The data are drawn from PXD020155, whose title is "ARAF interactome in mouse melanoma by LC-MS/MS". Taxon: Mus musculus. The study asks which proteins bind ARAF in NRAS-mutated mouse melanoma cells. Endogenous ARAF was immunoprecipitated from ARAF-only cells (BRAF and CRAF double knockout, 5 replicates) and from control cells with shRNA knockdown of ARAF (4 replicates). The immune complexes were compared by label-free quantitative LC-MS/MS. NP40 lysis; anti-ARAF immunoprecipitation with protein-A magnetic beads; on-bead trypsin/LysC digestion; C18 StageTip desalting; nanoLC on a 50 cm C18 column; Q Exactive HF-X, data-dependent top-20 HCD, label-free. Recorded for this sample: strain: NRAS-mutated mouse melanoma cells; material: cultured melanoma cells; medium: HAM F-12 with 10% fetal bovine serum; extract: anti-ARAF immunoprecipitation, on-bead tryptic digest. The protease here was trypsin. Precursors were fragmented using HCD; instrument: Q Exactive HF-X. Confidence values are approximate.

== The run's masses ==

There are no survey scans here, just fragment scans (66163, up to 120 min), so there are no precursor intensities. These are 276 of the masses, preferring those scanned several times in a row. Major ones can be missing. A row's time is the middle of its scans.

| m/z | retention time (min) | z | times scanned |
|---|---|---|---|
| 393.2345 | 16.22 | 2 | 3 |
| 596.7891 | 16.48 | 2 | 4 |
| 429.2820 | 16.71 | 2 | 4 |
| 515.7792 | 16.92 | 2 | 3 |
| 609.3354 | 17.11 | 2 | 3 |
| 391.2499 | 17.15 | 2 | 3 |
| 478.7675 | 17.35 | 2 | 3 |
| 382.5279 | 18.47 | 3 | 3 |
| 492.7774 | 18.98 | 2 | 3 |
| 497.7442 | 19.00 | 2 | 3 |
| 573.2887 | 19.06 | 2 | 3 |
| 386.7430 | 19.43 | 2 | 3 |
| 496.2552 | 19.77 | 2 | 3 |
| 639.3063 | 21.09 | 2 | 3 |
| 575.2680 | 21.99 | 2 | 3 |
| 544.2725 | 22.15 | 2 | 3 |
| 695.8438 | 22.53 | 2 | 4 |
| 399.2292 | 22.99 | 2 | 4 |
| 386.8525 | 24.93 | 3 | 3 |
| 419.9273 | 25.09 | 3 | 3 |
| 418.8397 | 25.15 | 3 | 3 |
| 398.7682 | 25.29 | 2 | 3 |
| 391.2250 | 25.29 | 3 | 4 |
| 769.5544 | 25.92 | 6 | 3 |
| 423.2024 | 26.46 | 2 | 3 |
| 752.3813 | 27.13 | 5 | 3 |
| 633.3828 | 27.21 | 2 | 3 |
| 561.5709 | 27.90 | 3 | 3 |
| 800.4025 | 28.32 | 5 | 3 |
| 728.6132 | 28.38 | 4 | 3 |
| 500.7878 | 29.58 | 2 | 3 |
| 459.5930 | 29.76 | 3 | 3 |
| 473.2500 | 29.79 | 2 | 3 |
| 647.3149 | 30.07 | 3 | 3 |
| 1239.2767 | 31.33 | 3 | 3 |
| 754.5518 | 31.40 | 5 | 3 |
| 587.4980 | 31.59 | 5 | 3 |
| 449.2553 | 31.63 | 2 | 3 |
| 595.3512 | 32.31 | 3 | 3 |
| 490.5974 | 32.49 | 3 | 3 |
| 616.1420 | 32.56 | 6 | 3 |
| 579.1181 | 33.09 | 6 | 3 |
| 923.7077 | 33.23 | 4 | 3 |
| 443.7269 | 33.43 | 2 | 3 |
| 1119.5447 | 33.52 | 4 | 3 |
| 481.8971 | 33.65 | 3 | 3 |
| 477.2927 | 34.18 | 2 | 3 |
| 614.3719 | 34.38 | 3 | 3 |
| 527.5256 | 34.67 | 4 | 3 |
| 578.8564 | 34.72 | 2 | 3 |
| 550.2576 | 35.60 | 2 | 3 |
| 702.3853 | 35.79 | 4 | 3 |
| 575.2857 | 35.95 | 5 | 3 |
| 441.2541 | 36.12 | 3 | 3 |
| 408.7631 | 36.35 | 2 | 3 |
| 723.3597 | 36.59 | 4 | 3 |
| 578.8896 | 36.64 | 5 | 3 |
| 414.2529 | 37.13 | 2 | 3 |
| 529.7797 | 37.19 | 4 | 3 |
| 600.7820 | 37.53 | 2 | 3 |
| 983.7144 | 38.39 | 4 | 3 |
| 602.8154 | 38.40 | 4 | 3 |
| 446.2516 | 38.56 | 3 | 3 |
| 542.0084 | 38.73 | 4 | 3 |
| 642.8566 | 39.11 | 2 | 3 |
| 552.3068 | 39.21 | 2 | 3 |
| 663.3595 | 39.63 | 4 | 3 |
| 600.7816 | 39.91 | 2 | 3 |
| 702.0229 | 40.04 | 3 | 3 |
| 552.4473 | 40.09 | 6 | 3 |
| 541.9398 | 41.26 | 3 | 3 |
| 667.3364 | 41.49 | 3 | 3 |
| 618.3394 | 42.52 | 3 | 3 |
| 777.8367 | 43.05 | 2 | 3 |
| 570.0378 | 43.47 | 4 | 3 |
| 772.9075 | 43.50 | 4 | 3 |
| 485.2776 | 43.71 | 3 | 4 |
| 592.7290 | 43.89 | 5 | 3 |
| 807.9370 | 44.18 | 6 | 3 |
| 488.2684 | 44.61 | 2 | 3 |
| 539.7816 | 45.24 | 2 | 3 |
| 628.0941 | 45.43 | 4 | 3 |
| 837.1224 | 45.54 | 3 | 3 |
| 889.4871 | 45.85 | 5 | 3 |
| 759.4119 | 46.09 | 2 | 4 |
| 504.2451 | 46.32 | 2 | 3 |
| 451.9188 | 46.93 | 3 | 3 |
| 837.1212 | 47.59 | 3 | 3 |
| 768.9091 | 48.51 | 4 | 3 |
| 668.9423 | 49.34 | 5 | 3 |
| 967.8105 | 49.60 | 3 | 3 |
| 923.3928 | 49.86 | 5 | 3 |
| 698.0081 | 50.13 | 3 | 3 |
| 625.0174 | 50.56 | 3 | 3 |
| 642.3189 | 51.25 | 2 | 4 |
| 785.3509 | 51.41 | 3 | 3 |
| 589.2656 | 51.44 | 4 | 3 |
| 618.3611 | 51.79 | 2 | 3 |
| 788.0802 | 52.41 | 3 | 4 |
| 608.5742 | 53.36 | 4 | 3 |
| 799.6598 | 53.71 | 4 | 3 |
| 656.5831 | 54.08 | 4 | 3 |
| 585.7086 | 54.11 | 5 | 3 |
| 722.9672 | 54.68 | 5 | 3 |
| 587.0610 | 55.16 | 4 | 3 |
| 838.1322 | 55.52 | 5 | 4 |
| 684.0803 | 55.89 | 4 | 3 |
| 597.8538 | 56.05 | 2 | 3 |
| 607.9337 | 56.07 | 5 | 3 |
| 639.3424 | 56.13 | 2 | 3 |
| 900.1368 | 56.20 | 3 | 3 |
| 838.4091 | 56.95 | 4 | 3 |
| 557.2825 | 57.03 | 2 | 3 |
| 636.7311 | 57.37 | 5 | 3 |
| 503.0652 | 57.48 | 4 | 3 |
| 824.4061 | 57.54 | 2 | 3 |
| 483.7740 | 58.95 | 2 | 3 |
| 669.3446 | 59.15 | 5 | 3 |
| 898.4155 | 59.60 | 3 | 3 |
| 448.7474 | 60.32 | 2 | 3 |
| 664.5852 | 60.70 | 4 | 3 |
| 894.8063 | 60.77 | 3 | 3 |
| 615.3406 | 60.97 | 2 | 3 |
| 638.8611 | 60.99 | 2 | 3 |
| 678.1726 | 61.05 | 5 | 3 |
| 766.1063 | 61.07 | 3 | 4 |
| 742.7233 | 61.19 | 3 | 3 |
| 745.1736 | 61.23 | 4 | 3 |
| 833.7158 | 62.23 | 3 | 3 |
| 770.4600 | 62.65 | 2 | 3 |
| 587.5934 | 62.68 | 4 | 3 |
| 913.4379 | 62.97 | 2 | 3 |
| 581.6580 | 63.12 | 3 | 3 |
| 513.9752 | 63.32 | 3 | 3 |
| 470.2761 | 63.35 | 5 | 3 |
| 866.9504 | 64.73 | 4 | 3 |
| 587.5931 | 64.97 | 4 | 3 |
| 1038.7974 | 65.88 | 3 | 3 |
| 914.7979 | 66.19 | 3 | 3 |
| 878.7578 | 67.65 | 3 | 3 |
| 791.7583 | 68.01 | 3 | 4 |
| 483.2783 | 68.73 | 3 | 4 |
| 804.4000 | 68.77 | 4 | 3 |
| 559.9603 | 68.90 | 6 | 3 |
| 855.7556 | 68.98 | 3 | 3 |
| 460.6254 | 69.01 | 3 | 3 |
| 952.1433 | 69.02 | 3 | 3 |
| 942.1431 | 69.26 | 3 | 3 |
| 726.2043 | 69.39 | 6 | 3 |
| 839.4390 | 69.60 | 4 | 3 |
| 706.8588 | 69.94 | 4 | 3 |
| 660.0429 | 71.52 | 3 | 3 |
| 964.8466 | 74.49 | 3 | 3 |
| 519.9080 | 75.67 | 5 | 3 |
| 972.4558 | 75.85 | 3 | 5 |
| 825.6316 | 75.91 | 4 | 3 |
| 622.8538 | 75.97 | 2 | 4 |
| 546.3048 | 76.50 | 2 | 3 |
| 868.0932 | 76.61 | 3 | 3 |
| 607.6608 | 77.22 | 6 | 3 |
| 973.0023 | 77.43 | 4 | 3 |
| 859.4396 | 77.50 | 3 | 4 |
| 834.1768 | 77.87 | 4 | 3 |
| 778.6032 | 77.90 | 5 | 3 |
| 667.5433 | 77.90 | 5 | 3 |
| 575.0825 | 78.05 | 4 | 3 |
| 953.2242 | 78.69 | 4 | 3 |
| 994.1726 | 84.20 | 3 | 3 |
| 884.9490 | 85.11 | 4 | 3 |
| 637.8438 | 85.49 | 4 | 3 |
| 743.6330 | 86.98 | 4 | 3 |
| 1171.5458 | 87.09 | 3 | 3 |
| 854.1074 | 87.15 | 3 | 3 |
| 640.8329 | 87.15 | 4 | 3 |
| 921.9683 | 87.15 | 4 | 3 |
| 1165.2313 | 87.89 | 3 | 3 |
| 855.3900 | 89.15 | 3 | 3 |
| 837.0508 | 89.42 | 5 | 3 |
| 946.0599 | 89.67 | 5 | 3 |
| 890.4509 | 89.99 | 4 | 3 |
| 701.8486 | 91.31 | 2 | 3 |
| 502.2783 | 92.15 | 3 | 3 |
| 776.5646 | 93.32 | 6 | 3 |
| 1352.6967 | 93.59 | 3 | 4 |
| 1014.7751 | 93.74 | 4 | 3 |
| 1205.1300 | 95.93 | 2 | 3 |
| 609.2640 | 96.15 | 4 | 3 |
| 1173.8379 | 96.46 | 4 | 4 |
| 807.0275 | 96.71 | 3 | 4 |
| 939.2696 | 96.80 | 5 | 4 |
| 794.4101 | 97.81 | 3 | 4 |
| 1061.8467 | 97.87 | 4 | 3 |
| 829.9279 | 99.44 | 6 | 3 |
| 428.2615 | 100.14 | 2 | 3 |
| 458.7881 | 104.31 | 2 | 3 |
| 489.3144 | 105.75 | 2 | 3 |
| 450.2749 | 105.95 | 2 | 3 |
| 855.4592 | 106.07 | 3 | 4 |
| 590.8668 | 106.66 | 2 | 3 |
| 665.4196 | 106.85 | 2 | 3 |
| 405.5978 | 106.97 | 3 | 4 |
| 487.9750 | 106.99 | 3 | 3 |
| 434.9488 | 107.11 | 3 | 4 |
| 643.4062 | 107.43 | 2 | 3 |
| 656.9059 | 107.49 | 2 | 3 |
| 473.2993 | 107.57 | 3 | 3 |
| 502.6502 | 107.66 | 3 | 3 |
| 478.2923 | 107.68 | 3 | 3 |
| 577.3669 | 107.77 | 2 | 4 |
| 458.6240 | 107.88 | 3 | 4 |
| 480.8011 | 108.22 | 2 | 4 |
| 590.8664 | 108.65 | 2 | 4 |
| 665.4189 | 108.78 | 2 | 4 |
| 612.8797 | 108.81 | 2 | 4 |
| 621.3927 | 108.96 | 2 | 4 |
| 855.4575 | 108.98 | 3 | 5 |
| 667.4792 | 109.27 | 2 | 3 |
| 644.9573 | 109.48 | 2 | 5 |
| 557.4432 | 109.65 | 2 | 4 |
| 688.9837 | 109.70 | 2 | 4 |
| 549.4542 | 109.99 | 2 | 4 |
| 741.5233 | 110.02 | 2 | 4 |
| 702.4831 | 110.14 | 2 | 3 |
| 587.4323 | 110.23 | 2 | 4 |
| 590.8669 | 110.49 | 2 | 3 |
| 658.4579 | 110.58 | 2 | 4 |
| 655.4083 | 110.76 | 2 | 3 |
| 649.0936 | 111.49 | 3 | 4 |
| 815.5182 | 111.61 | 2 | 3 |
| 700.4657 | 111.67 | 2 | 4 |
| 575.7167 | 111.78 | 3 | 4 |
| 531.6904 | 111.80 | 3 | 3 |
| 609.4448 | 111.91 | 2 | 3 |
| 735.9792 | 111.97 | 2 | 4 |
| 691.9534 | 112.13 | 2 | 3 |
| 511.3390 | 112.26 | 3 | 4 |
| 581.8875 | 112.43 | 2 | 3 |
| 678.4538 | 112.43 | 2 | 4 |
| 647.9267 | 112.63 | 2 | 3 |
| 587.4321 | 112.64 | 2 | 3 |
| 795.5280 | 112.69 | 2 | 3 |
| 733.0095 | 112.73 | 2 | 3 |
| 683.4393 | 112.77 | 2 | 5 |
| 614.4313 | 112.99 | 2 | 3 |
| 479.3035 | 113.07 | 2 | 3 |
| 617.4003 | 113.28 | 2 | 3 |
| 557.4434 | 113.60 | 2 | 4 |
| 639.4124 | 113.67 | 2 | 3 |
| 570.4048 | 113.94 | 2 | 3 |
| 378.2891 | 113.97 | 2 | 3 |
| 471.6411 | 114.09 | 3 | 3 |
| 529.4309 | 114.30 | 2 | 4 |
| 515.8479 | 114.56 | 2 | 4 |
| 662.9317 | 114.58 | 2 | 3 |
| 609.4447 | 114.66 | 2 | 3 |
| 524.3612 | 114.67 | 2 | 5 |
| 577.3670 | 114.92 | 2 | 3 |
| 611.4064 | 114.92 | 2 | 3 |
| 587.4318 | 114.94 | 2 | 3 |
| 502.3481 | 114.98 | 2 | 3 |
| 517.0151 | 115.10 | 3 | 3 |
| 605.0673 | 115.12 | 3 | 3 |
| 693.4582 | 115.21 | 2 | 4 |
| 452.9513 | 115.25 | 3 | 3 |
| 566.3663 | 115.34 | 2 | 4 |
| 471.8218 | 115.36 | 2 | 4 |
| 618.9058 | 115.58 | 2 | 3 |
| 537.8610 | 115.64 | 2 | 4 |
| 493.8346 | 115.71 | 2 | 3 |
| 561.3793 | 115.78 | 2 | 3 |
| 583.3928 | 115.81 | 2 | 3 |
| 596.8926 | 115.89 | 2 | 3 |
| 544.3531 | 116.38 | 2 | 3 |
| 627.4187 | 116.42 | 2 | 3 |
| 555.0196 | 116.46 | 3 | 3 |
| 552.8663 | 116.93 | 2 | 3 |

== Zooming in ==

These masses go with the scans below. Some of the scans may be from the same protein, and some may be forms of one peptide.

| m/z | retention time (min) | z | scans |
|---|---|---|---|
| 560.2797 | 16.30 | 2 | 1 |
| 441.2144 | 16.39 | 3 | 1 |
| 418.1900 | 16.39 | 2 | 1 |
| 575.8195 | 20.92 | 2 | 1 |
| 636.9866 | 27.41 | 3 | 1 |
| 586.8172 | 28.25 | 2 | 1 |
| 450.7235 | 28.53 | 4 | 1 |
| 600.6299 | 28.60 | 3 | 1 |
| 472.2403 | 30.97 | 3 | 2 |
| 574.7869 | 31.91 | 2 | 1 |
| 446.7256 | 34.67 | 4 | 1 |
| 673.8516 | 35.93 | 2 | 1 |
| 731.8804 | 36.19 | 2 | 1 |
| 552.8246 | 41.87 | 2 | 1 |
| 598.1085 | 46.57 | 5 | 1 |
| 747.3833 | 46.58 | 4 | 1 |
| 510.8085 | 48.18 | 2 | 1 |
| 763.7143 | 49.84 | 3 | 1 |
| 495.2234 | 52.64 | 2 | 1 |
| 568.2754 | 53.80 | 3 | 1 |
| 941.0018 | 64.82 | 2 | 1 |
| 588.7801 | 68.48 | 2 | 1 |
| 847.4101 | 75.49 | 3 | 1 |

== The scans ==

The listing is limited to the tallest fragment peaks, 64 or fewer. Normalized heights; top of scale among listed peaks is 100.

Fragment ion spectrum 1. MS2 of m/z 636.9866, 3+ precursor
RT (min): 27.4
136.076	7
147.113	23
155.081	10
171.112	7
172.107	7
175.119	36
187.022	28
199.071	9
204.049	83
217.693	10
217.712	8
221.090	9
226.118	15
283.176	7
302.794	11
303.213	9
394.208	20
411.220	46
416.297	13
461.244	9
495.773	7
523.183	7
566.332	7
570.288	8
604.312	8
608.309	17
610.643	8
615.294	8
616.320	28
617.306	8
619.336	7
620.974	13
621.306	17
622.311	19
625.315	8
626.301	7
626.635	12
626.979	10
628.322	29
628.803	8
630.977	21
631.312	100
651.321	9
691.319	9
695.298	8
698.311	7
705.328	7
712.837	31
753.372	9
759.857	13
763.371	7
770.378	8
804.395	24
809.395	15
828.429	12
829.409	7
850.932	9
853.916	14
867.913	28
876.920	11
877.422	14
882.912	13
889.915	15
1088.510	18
Leading candidate: LGSGR(+14.02)GTGQMEGRFTGQR (confidence 40%)
Fragment matches: 175.119 y1 | 461.244 y4 | 608.309 y5 | 411.220 y7 2+ | 712.837 y13 2+ | 171.112 b2 | 828.429 b9 | 1088.510 b11 | 651.321 b13 2+ | 867.913 b17 2+ | 889.915 y17-NH3 2+ | 630.977 p-H2O 3+ | 631.312 p-NH3 3+

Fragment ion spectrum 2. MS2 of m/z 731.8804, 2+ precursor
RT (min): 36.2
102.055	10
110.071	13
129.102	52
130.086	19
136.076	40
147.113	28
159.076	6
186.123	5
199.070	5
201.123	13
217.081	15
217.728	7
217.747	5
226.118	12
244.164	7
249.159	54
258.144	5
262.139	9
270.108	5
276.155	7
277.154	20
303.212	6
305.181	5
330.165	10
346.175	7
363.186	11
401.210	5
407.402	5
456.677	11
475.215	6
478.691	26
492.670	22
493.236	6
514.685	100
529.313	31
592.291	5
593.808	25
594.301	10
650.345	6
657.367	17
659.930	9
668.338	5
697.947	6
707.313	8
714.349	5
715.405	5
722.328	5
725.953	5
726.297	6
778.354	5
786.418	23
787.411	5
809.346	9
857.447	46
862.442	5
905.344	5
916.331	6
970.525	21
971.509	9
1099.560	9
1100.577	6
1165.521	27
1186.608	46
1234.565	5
Leading candidate: YLSELAEQPERK (confidence 99%)
Fragment matches: 147.113 y1 | 303.212 y2 | 529.313 y4 | 657.367 y5 | 786.418 y6 | 857.447 y7 | 970.525 y8 | 1099.560 y9 | 1186.608 y10 | 593.808 y10 2+ | 650.345 y11 2+ | 277.154 b2 | 493.236 b4 | 129.102 y1-H2O | 130.086 y1-NH3 | 346.175 b3-H2O | 475.215 b4-H2O | 249.159 a2 | 199.070 int SE-H2O | 201.123 int LS | 217.081 int SE | 226.118 int QP | 330.165 int LSE | 102.055 E immonium | 136.076 Y immonium

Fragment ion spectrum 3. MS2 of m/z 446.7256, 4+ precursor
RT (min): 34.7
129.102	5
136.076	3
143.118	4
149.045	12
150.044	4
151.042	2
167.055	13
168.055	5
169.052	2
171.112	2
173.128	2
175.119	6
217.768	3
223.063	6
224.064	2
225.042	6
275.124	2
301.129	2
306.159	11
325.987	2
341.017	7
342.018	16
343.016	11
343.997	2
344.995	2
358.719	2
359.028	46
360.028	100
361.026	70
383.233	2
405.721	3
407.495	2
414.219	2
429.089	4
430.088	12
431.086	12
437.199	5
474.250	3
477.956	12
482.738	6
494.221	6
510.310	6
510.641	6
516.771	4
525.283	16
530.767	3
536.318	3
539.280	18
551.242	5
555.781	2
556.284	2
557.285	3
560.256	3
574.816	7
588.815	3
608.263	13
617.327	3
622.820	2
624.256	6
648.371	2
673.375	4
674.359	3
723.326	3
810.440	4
Leading candidate: NDRGPGGPRGIVGGGMMR (confidence 99%)
Fragment matches: 175.119 y1 | 306.159 y2 | 437.199 y3 | 494.221 y4 | 551.242 y5 | 608.263 y6 | 622.820 y13 2+ | 557.285 y17 3+ | 482.738 b10 2+ | 539.280 b11 2+ | 588.815 b12 2+ | 617.327 b13 2+ | 530.767 b11-NH3 2+

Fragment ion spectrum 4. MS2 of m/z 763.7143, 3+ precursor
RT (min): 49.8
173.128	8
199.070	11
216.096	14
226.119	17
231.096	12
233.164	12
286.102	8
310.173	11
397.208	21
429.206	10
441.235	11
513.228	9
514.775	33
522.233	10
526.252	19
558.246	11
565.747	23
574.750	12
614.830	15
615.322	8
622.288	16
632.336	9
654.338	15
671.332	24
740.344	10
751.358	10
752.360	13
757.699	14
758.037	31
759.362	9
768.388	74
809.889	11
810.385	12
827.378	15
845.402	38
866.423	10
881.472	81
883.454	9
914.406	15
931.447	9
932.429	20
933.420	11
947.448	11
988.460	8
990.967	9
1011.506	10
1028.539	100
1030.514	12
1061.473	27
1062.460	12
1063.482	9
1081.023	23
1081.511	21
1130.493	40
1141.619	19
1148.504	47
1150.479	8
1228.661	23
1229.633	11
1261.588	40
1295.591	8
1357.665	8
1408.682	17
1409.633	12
Leading candidate: KGQDELSSSESLFINKESYK (confidence 99%)
Fragment matches: 310.173 y2 | 397.208 y3 | 526.252 y4 | 654.338 y5 | 768.388 y6 | 881.472 y7 | 441.235 y7 2+ | 1028.539 y8 | 514.775 y8 2+ | 1141.619 y9 | 1228.661 y10 | 614.830 y10 2+ | 809.889 y14 2+ | 988.460 y17 2+ | 1081.023 y19 2+ | 429.206 b4 | 558.246 b5 | 671.332 b6 | 845.402 b8 | 932.429 b9 | 1061.473 b10 | 1148.504 b11 | 574.750 b11 2+ | 1261.588 b12 | 1408.682 b13 | 751.358 y6-NH3 | 1011.506 y8-NH3 | 740.344 b7-H2O | 827.378 b8-H2O | 914.406 b9-H2O | 522.233 b10-H2O 2+ | 1130.493 b11-H2O | 565.747 b11-H2O 2+ | 622.288 b12-H2O 2+ | 752.360 b14-H2O 2+ | 1063.482 b19-NH3 2+ | 757.699 p-H2O 3+ | 758.037 p-NH3 3+ | 810.385 y14 2+ iso1

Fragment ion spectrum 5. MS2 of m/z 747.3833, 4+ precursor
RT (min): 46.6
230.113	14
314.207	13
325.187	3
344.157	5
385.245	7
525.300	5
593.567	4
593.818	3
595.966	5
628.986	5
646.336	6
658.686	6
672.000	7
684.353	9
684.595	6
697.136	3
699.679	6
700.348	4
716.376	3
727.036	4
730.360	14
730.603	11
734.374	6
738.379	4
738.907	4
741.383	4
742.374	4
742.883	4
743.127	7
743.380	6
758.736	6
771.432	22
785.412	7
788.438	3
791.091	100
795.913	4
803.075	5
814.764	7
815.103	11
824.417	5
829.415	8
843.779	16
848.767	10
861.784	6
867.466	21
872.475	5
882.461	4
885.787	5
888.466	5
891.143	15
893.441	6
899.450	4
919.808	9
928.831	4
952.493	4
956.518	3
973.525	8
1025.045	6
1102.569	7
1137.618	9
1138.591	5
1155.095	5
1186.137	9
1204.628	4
Leading candidate: TQNVHVEIEQRWHQVETTPLREEK (confidence 99%)
Fragment matches: 771.432 y6 | 872.475 y7 | 973.525 y8 | 325.187 y8 3+ | 1102.569 y9 | 646.336 y15 3+ | 727.036 y17 3+ | 803.075 y19 3+ | 848.767 y20 3+ | 919.808 y22 3+ | 230.113 b2 | 344.157 b3 | 829.415 b13 2+ | 893.441 b14 2+ | 595.966 b14 3+ | 628.986 b15 3+ | 672.000 b16 3+ | 956.518 y8-NH3 | 1204.628 b20-H2O 2+ | 742.883 p-H2O 4+ | 743.127 p-NH3 4+ | 743.380 p-NH3 4+ iso1

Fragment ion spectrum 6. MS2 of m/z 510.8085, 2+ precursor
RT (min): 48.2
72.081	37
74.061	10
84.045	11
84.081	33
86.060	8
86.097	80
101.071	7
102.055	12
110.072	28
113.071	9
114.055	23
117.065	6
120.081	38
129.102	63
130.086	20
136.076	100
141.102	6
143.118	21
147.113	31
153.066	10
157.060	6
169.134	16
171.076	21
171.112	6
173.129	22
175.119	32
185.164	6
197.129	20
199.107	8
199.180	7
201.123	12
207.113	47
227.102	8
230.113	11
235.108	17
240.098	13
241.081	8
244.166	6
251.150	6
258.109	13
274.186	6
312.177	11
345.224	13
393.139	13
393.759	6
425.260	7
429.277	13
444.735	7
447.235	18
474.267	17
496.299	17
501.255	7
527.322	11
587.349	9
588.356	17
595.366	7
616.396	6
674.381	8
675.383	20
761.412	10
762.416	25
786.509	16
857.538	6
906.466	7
Leading candidate: YAGLDKLIK (confidence 99%)
Fragment matches: 147.113 y1 | 616.396 y5 | 786.509 y7 | 393.759 y7 2+ | 857.538 y8 | 429.277 y8 2+ | 235.108 b2 | 761.412 b7 | 129.102 y1-H2O | 130.086 y1-NH3 | 207.113 a2 | 84.081 K-NH3 immonium | 86.097 L/I immonium | 136.076 Y immonium

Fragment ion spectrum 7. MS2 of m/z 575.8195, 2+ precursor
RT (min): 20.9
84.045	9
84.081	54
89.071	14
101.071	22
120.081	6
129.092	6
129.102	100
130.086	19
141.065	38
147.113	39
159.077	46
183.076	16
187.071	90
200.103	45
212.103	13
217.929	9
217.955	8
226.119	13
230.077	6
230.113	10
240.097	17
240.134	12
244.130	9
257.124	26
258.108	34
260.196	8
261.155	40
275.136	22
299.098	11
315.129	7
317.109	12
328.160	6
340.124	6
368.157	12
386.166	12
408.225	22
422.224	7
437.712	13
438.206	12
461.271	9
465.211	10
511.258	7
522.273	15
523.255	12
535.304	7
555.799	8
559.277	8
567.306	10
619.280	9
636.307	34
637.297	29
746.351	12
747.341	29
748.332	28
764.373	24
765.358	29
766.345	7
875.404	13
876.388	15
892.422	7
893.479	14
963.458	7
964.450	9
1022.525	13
Leading candidate: KEASTVLSSTK (confidence 90%)
Fragment matches: 147.113 y1 | 422.224 y4 | 535.304 y5 | 893.479 y9 | 1022.525 y10 | 129.102 y1-H2O | 130.086 y1-NH3 | 240.134 b2-H2O | 567.306 p-NH3 2+ | 84.045 E-H2O immonium | 84.081 K-NH3 immonium

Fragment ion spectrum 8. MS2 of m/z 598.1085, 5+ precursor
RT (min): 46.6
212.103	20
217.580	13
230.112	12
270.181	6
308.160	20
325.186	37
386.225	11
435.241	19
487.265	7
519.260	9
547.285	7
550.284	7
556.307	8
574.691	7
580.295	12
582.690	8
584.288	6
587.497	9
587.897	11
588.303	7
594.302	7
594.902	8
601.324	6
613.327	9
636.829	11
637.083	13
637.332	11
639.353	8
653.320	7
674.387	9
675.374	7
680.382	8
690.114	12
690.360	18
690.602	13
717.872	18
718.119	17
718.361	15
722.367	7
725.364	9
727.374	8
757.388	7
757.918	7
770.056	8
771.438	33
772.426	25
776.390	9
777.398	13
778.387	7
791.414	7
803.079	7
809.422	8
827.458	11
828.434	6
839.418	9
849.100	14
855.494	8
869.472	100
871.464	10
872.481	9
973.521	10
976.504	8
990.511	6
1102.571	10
The same neutral mass as scan 5, at another charge and at about the same time. Recurring here: scan 5's b2, y6, y7, y8, y8 3+, y9 and y19 3+.
Leading candidate: TQNVHVEIEQRWHQVETTPLREEK (confidence 90%)
Fragment matches: 674.387 y5 | 771.438 y6 | 386.225 y6 2+ | 872.481 y7 | 973.521 y8 | 487.265 y8 2+ | 325.186 y8 3+ | 1102.571 y9 | 601.324 y10 2+ | 770.056 y18 3+ | 803.079 y19 3+ | 230.112 b2 | 580.295 b5 | 809.422 b20 3+ | 725.364 y12-NH3 2+ | 212.103 b2-H2O

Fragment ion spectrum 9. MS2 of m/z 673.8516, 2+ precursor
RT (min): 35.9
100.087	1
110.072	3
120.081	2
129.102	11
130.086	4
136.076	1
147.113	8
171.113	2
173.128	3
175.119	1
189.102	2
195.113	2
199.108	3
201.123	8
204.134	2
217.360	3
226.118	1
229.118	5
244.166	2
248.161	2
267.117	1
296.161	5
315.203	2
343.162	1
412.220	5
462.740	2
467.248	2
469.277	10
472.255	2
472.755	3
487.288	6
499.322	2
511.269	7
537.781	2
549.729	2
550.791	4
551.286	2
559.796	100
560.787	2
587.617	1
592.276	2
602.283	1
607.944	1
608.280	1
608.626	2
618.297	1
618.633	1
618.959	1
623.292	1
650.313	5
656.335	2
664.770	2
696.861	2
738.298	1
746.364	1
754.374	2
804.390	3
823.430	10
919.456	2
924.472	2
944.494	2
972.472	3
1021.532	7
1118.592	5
Leading candidate: VEPPTPQEPGPAK (confidence 99%)
Fragment matches: 147.113 y1 | 315.203 y3 | 469.277 y5 | 823.430 y8 | 412.220 y8 2+ | 924.472 y9 | 462.740 y9 2+ | 1021.532 y10 | 511.269 y10 2+ | 1118.592 y11 | 559.796 y11 2+ | 229.118 b2 | 129.102 y1-H2O | 130.086 y1-NH3 | 550.791 y11-H2O 2+ | 551.286 y11-NH3 2+ | 201.123 a2 | 171.113 int PT-CO | 195.113 int PP | 199.108 int PT | 226.118 int PQ | 296.161 int PPT | 650.313 int PPTPQE

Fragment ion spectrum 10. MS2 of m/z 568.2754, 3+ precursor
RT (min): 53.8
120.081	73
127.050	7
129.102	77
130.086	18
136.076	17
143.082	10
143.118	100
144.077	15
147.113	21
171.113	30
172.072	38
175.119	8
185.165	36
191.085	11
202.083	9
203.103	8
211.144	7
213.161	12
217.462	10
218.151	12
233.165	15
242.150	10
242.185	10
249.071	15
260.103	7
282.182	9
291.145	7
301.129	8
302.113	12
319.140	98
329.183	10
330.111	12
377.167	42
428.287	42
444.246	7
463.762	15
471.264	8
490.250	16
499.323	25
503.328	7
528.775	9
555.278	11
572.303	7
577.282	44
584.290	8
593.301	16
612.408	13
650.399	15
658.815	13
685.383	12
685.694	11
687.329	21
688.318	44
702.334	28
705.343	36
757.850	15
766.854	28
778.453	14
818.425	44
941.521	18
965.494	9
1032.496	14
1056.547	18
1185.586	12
Leading candidate: GLESMEDYQFRTVK (confidence 99%)
Fragment matches: 147.113 y1 | 503.328 y4 | 650.399 y5 | 778.453 y6 | 941.521 y7 | 471.264 y7 2+ | 1056.547 y8 | 528.775 y8 2+ | 1185.586 y9 | 593.301 y9 2+ | 658.815 y10 2+ | 702.334 y11 2+ | 766.854 y12 2+ | 171.113 b2 | 129.102 y1-H2O | 130.086 y1-NH3 | 584.290 y9-H2O 2+ | 757.850 y12-H2O 2+ | 143.118 a2 | 120.081 F immonium | 136.076 Y immonium

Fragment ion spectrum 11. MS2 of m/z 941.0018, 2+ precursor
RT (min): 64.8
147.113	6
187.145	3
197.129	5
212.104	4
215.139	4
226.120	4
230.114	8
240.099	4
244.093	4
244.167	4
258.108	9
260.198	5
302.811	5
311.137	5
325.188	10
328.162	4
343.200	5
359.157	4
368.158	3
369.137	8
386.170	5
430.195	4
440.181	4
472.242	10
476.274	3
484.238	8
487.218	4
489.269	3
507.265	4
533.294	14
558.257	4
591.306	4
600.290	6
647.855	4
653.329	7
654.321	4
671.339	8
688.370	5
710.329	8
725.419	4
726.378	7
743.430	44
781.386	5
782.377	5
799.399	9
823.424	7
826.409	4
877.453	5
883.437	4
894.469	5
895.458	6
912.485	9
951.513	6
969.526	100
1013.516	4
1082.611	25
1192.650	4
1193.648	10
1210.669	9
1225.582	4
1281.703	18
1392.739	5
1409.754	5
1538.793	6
Leading candidate: LTQEQAQLPEPLGTDIK (confidence 99%)
Fragment matches: 147.113 y1 | 260.198 y2 | 476.274 y4 | 533.294 y5 | 743.430 y7 | 969.526 y9 | 1082.611 y10 | 1210.669 y11 | 1281.703 y12 | 1409.754 y13 | 1538.793 y14 | 215.139 b2 | 343.200 b3 | 472.242 b4 | 600.290 b5 | 671.339 b6 | 799.399 b7 | 912.485 b8 | 725.419 y7-H2O | 951.513 y9-H2O | 1192.650 y11-H2O | 1193.648 y11-NH3 | 1392.739 y13-NH3 | 197.129 b2-H2O | 325.188 b3-H2O | 653.329 b6-H2O | 654.321 b6-NH3 | 781.386 b7-H2O | 782.377 b7-NH3 | 894.469 b8-H2O | 895.458 b8-NH3 | 187.145 a2 | 212.104 int TQ-H2O | 230.114 int TQ | 240.099 int QE-H2O | 258.108 int QE | 328.162 int QAQ | 359.157 int TQE | 368.158 int QEQ-H2O | 386.170 int QEQ | 484.238 int PLGTD | 487.218 int TQEQ

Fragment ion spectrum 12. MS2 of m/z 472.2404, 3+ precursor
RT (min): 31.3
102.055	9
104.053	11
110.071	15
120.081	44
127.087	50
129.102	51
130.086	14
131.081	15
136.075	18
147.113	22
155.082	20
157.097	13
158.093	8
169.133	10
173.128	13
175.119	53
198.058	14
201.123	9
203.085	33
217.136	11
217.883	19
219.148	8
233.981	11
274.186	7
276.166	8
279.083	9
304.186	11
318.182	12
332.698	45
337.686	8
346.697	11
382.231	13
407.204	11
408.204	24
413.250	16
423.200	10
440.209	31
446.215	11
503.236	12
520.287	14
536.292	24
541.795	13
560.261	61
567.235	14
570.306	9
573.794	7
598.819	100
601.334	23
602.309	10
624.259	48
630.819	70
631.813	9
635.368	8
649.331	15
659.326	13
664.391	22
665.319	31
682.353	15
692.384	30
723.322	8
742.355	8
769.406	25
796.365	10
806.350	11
Leading candidate: GPGGPRGIVGGGM(+15.99)MR (confidence 55%); alternatively GPGGPRGIVGGGMM(+15.99)R (confidence 40%)
Too few site-determining ions to place the modification firmly.
Fragment matches (top candidate): 175.119 y1 | 567.235 y5 | 624.259 y6 | 723.322 y7 | 573.794 y11 2+ | 602.309 y12 2+ | 630.819 y13 2+ | 155.082 b2 | 692.384 b8 | 346.697 b8 2+ | 158.093 y1-NH3 | 446.215 y4-CH4SO | 503.236 y5-CH4SO | 560.261 y6-CH4SO | 659.326 y7-CH4SO | 541.795 y11-CH4SO 2+ | 570.306 y12-CH4SO 2+ | 598.819 y13-CH4SO 2+ | 337.686 b8-H2O 2+ | 127.087 a2 | 664.391 a8 | 104.053 M immonium

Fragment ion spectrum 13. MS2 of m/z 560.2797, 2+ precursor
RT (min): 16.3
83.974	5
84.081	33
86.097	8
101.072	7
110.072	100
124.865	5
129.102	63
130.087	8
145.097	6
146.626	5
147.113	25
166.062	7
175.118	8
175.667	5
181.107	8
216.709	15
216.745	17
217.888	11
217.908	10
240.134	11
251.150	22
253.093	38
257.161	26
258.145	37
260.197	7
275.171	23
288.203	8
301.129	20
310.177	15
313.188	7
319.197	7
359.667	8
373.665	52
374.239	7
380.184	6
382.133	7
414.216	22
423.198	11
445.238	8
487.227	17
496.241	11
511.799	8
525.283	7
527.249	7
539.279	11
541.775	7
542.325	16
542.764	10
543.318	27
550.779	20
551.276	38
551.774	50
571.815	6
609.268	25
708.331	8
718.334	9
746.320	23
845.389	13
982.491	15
Leading candidate: HDEINHVQK (confidence 99%)
Fragment matches: 147.113 y1 | 275.171 y2 | 374.239 y3 | 982.491 y8 | 253.093 b2 | 382.133 b3 | 609.268 b5 | 746.320 b6 | 373.665 b6 2+ | 845.389 b7 | 423.198 b7 2+ | 487.227 b8 2+ | 129.102 y1-H2O | 130.087 y1-NH3 | 257.161 y2-H2O | 258.145 y2-NH3 | 551.276 p-H2O 2+ | 84.081 K-NH3 immonium | 86.097 L/I immonium | 101.072 Q immonium | 110.072 H immonium | 551.774 p-H2O 2+ iso1

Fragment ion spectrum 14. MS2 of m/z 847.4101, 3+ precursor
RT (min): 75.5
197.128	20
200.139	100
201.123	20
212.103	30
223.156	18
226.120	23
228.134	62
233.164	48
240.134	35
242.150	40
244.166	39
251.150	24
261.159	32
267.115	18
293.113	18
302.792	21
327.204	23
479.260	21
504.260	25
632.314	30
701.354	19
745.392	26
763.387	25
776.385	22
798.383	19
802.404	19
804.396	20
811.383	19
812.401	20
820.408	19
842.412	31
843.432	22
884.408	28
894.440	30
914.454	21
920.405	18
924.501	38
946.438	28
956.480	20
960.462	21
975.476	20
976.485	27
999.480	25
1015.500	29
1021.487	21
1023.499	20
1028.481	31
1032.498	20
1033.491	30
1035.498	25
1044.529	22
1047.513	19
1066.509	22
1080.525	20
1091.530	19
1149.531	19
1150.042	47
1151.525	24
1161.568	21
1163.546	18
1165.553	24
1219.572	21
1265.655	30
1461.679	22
Leading candidate: LQEDYDRIQLADWMEDKFPK (confidence 90%)
Fragment matches: 244.166 y2 | 763.387 y6 | 894.440 y7 | 1080.525 y8 | 1150.042 y18 2+ | 242.150 b2 | 920.405 b7 | 1033.491 b8 | 1161.568 b9 | 745.392 y6-H2O | 802.404 y13-NH3 2+ | 1015.500 b8-H2O | 1066.509 b17-H2O 2+

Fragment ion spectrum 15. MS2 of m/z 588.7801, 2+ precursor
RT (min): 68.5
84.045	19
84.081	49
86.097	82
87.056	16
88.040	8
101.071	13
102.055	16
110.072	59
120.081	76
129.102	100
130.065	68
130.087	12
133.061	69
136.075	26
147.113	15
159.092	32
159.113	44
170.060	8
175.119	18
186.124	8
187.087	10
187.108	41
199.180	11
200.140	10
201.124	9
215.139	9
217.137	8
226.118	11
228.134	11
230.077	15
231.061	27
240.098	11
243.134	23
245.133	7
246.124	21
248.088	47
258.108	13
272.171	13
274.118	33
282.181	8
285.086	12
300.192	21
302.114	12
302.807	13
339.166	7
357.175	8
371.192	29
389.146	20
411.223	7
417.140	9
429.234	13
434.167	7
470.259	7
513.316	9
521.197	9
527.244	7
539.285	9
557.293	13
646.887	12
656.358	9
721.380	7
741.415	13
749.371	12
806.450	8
Leading candidate: SVIEQVSWDN (confidence 99%)
Fragment matches: 133.061 y1 | 248.088 y2 | 434.167 y3 | 521.197 y4 | 187.108 b2 | 300.192 b3 | 429.234 b4 | 557.293 b5 | 656.358 b6 | 230.077 y2-H2O | 231.061 y2-NH3 | 417.140 y3-NH3 | 282.181 b3-H2O | 411.223 b4-H2O | 539.285 b5-H2O | 159.113 a2 | 339.166 int EQV-H2O | 357.175 int EQV | 371.192 int IEQ | 389.146 int SWD | 470.259 int VIEQ | 84.045 E-H2O immonium | 86.097 L/I immonium | 87.056 N immonium | 88.040 D immonium | 101.071 Q immonium | 102.055 E immonium | 159.092 W immonium

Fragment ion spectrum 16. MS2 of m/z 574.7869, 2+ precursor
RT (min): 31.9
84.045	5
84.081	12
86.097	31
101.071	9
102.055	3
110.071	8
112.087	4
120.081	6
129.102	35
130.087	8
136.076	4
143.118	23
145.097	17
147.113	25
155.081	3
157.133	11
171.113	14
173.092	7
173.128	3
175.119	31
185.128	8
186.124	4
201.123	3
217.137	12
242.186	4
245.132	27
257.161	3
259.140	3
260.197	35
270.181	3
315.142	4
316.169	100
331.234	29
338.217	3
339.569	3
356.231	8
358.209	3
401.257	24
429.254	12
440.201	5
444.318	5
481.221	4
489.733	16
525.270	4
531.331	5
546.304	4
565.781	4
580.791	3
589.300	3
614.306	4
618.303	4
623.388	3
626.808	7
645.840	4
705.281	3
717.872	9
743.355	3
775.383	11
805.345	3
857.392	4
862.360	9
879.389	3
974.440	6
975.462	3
Leading candidate: GIVGGGMMRDR (confidence 90%)
Fragment matches: 175.119 y1 | 879.389 y8 | 440.201 y8 2+ | 489.733 y9 2+ | 171.113 b2 | 270.181 b3 | 805.345 y7-NH3 | 862.360 y8-NH3 | 481.221 y9-NH3 2+ | 143.118 a2 | 242.186 a3 | 565.781 p-H2O 2+ | 86.097 L/I immonium | 112.087 R-NH3 immonium

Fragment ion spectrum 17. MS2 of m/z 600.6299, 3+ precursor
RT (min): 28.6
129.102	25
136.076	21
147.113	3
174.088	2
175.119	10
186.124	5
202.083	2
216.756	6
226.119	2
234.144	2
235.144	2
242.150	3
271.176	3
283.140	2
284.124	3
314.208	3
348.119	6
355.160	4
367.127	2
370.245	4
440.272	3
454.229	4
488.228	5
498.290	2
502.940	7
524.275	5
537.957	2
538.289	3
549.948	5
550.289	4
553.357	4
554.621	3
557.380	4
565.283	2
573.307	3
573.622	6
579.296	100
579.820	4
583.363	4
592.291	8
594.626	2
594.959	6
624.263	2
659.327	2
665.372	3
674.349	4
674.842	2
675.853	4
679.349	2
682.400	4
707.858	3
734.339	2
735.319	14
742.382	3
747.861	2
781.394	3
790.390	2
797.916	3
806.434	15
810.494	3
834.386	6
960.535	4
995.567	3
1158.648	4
Leading candidate: NDRGPGGPRGIVGGGM(+15.99)MR (confidence 70%); alternatively NDRGPGGPRGIVGGGMM(+15.99)R (confidence 15%)
Too few site-determining ions to place the modification firmly.
Fragment matches (top candidate): 175.119 y1 | 284.124 y5 2+ | 624.263 y6 | 679.349 y14 2+ | 707.858 y15 2+ | 524.275 y16 3+ | 454.229 b9 2+ | 674.349 b15 2+ | 747.861 b16 2+ | 659.327 y7-CH4SO | 565.283 y11-NH3 2+ | 579.820 b12-H2O 2+ | 202.083 a2 | 579.296 p-CH4SO 3+ | 594.626 p-H2O 3+ | 594.959 p-NH3 3+

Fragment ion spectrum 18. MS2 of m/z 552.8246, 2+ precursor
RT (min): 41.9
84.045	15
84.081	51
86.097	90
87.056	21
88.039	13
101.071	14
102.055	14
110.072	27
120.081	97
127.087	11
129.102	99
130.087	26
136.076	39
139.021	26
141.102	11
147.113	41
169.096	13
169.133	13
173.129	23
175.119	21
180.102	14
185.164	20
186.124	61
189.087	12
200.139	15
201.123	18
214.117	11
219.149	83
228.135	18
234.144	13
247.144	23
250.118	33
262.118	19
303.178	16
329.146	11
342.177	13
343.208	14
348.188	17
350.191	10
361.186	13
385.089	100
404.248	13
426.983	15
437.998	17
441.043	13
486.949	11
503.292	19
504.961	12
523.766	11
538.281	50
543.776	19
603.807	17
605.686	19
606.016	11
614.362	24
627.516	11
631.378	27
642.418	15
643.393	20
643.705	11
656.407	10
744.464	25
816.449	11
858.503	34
Leading candidate: VFNINLKEK (confidence 99%)
Fragment matches: 147.113 y1 | 404.248 y3 | 631.378 y5 | 744.464 y6 | 858.503 y7 | 503.292 y8 2+ | 247.144 b2 | 361.186 b3 | 129.102 y1-H2O | 130.087 y1-NH3 | 219.149 a2 | 342.177 int NIN | 84.045 E-H2O immonium | 84.081 K-NH3 immonium | 86.097 L/I immonium | 87.056 N immonium | 102.055 E immonium | 120.081 F immonium

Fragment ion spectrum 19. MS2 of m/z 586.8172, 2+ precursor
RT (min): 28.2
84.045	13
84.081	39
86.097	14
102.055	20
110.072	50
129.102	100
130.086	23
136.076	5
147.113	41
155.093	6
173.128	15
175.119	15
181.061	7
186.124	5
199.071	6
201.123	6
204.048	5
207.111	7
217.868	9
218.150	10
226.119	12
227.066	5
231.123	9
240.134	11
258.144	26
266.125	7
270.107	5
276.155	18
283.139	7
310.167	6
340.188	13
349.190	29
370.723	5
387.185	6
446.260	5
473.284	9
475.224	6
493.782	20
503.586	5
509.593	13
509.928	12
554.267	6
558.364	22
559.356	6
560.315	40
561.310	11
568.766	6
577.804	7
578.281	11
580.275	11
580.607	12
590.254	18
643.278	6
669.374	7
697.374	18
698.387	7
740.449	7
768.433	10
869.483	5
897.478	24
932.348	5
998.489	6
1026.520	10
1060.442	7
Leading candidate: GEVRLNVEEK (confidence 99%)
Fragment matches: 147.113 y1 | 276.155 y2 | 493.782 y8 2+ | 768.433 b7 | 897.478 b8 | 1026.520 b9 | 129.102 y1-H2O | 130.086 y1-NH3 | 387.185 y3-H2O | 869.483 y7-H2O | 258.144 a3 | 84.045 E-H2O immonium | 84.081 K-NH3 immonium | 86.097 L/I immonium | 102.055 E immonium

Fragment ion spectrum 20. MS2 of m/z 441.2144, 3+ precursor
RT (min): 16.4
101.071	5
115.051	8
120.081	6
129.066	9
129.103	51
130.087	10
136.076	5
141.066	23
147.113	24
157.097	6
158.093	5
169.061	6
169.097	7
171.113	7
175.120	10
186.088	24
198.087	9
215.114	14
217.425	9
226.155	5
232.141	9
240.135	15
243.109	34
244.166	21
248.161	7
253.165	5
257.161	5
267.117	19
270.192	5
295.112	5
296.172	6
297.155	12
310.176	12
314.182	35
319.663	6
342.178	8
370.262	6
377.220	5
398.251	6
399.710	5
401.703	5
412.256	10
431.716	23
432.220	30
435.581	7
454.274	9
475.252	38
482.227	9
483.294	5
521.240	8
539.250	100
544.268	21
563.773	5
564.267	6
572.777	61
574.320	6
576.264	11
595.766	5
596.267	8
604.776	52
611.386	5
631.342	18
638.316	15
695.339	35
Leading candidate: LGSGRGTGQM(+15.99)EGR (confidence 90%)
Fragment matches: 175.120 y1 | 232.141 y2 | 576.264 y11 2+ | 604.776 y12 2+ | 171.113 b2 | 158.093 y1-NH3 | 215.114 y2-NH3 | 544.268 y11-CH4SO 2+ | 572.777 y12-CH4SO 2+ | 595.766 y12-H2O 2+ | 596.267 y12-NH3 2+ | 240.135 b3-H2O | 297.155 b4-H2O | 101.071 Q immonium
Another precursor seems to contribute: GQKTPAQKAPAPK, charge 3, m/z 441.26; its peaks: 147.113 y1 | 186.088 b2 | 244.166 y2 | 314.182 b3 | 412.256 y4 | 483.294 y5 | 611.386 y6

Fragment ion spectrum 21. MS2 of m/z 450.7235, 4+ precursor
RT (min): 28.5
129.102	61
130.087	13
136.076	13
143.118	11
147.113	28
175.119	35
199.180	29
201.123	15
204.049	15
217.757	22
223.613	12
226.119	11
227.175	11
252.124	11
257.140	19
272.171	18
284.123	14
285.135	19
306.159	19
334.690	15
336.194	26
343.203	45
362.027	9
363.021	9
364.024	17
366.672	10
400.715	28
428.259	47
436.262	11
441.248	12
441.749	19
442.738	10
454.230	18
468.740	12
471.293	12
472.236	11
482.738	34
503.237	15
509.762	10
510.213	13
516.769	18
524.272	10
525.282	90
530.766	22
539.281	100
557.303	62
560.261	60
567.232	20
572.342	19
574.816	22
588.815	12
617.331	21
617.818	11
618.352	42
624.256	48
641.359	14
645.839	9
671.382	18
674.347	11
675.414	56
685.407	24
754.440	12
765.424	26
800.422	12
Compared with scan 3, the neutral mass is about 15.99 Da heavier. The peaks in common include scan 3's b10 2+, b11 2+, b12 2+, b13 2+, y1 and y2. Shifted by that mass: that scan's y4 to 510.213, y5 to 567.232, y6 to 624.256.
Leading candidate: NDRGPGGPRGIVGGGM(+15.99)MR (confidence 75%); alternatively NDRGPGGPRGIVGGGMM(+15.99)R (confidence 20%)
Too few site-determining ions to place the modification firmly.
Fragment matches (top candidate): 175.119 y1 | 306.159 y2 | 510.213 y4 | 567.232 y5 | 284.123 y5 2+ | 624.256 y6 | 472.236 y15 3+ | 524.272 y16 3+ | 454.230 b9 2+ | 482.738 b10 2+ | 539.281 b11 2+ | 588.815 b12 2+ | 617.331 b13 2+ | 645.839 b14 2+ | 674.347 b15 2+ | 503.237 y5-CH4SO | 252.124 y5-CH4SO 2+ | 560.261 y6-CH4SO | 530.766 b11-NH3 2+

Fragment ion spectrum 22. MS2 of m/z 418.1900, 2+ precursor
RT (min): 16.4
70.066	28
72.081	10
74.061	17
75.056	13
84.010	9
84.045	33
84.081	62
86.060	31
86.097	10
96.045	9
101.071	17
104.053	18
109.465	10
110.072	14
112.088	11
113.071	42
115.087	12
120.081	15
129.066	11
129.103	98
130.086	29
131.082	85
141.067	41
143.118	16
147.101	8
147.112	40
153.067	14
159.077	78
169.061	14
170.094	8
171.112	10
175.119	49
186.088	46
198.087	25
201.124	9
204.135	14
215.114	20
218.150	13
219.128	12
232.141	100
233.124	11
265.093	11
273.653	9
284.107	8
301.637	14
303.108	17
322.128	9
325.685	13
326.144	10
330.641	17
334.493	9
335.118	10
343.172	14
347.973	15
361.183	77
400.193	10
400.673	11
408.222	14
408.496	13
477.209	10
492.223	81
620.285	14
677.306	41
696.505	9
Leading candidate: GTGQMEGR (confidence 99%)
Fragment matches: 175.119 y1 | 232.141 y2 | 361.183 y3 | 492.223 y4 | 620.285 y5 | 677.306 y6 | 159.077 b2 | 215.114 y2-NH3 | 343.172 y3-H2O | 301.637 y5-H2O 2+ | 330.641 y6-NH3 2+ | 141.067 b2-H2O | 198.087 b3-H2O | 326.144 b4-H2O | 131.082 a2 | 186.088 int GQ | 74.061 T immonium | 84.045 E-H2O immonium | 101.071 Q immonium | 104.053 M immonium | 112.088 R-NH3 immonium

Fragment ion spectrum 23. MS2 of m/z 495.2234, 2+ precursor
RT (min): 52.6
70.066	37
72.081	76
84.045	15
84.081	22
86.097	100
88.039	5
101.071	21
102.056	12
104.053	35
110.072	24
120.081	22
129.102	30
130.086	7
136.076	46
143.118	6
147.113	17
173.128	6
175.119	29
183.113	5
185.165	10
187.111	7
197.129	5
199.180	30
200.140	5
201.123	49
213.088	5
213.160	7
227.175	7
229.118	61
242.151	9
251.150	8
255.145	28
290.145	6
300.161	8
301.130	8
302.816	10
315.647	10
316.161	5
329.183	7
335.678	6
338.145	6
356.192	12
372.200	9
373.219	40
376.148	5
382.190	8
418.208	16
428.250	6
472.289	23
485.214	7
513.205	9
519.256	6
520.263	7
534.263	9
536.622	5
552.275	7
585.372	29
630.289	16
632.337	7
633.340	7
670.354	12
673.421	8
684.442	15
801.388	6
Leading candidate: VEMPDYHV (confidence 95%)
Fragment matches: 255.145 y2 | 418.208 y3 | 630.289 y5 | 315.647 y5 2+ | 229.118 b2 | 201.123 a2 | 376.148 int PDY | 513.205 int PDYH | 70.066 P immonium | 72.081 V immonium | 84.045 E-H2O immonium | 88.039 D immonium | 102.056 E immonium | 104.053 M immonium | 110.072 H immonium | 136.076 Y immonium
Another precursor seems to contribute: KDNIQAMVIVPTR, charge 3, m/z 495.61; its peaks: 175.119 y1 | 373.219 y3 | 472.289 y4 | 585.372 y5 | 670.354 b6 | 684.442 y6 | 801.388 b7

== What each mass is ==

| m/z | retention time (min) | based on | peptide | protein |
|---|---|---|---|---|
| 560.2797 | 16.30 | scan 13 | HDEINHVQK | Kat8 |
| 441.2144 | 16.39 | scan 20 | LGSGRGTGQM(+15.99)EGR | G3bp2 |
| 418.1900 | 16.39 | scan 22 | GTGQMEGR | G3bp2 |
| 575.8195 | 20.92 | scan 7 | KEASTVLSSTK | Mndal |
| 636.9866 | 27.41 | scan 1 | LGSGR(+14.02)GTGQMEGRFTGQR (only a guess) | G3bp2, if the peptide is right |
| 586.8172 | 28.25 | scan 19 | GEVRLNVEEK | G3bp2 |
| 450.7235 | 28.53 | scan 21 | NDRGPGGPRGIVGGGM(+15.99)MR (site uncertain) | G3bp2 |
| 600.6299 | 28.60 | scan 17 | NDRGPGGPRGIVGGGM(+15.99)MR (site uncertain) | G3bp2 |
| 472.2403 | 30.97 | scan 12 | GPGGPRGIVGGGM(+15.99)MR (site uncertain) | G3bp2 |
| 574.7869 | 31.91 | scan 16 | GIVGGGMMRDR | G3bp2 |
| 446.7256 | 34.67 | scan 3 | NDRGPGGPRGIVGGGMMR | G3bp2 |
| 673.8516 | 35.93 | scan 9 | VEPPTPQEPGPAK | Mprip |
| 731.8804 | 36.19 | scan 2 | YLSELAEQPERK | Kat8 |
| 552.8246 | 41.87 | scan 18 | VFNINLKEK | Mndal (or a close relative) |
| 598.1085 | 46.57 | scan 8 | TQNVHVEIEQRWHQVETTPLREEK | Mprip |
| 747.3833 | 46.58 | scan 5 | TQNVHVEIEQRWHQVETTPLREEK | Mprip |
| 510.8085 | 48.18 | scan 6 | YAGLDKLIK | Mndal |
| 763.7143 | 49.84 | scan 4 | KGQDELSSSESLFINKESYK | Mndal (or a close relative) |
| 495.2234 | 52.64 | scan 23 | VEMPDYHV | Mndal |
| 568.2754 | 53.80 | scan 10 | GLESMEDYQFRTVK | Mndal |
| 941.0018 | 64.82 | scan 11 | LTQEQAQLPEPLGTDIK | Mndal |
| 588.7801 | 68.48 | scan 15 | SVIEQVSWDN | Mprip |
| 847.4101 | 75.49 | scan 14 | LQEDYDRIQLADWMEDKFPK | Mndal |

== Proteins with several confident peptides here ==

- Scans 2 and 13: 2 peptides of Histone acetyltransferase KAT8 (Kat8, Q9D1P2). These scans cover residues 126-137 and 146-154 of its 458 residues.
- Scans 3, 12, 16, 17, 19, 20, 21 and 22: 6 peptides of Ras GTPase-activating protein-binding protein 2 (G3bp2, P97379). These scans cover residues 398-407, 430-449 and 464-476 of its 482 residues. Scan 1 may belong here too.
- Scans 4, 6, 7, 10, 11, 14, 18 and 23: 8 peptides of Myeloid cell nuclear differentiation antigen-like protein (Mndal, D0QMC3). These scans cover residues 12-25, 38-66, 103-122, 201-217, 354-362, 507-517 and 531-538 of its 538 residues. 2 of the peptides could also come from a close relative.
- Scans 5, 8, 9 and 15: 3 peptides of Myosin phosphatase Rho-interacting protein (Mprip, P97434). These scans cover residues 162-174, 628-651 and 1015-1024 of its 1024 residues.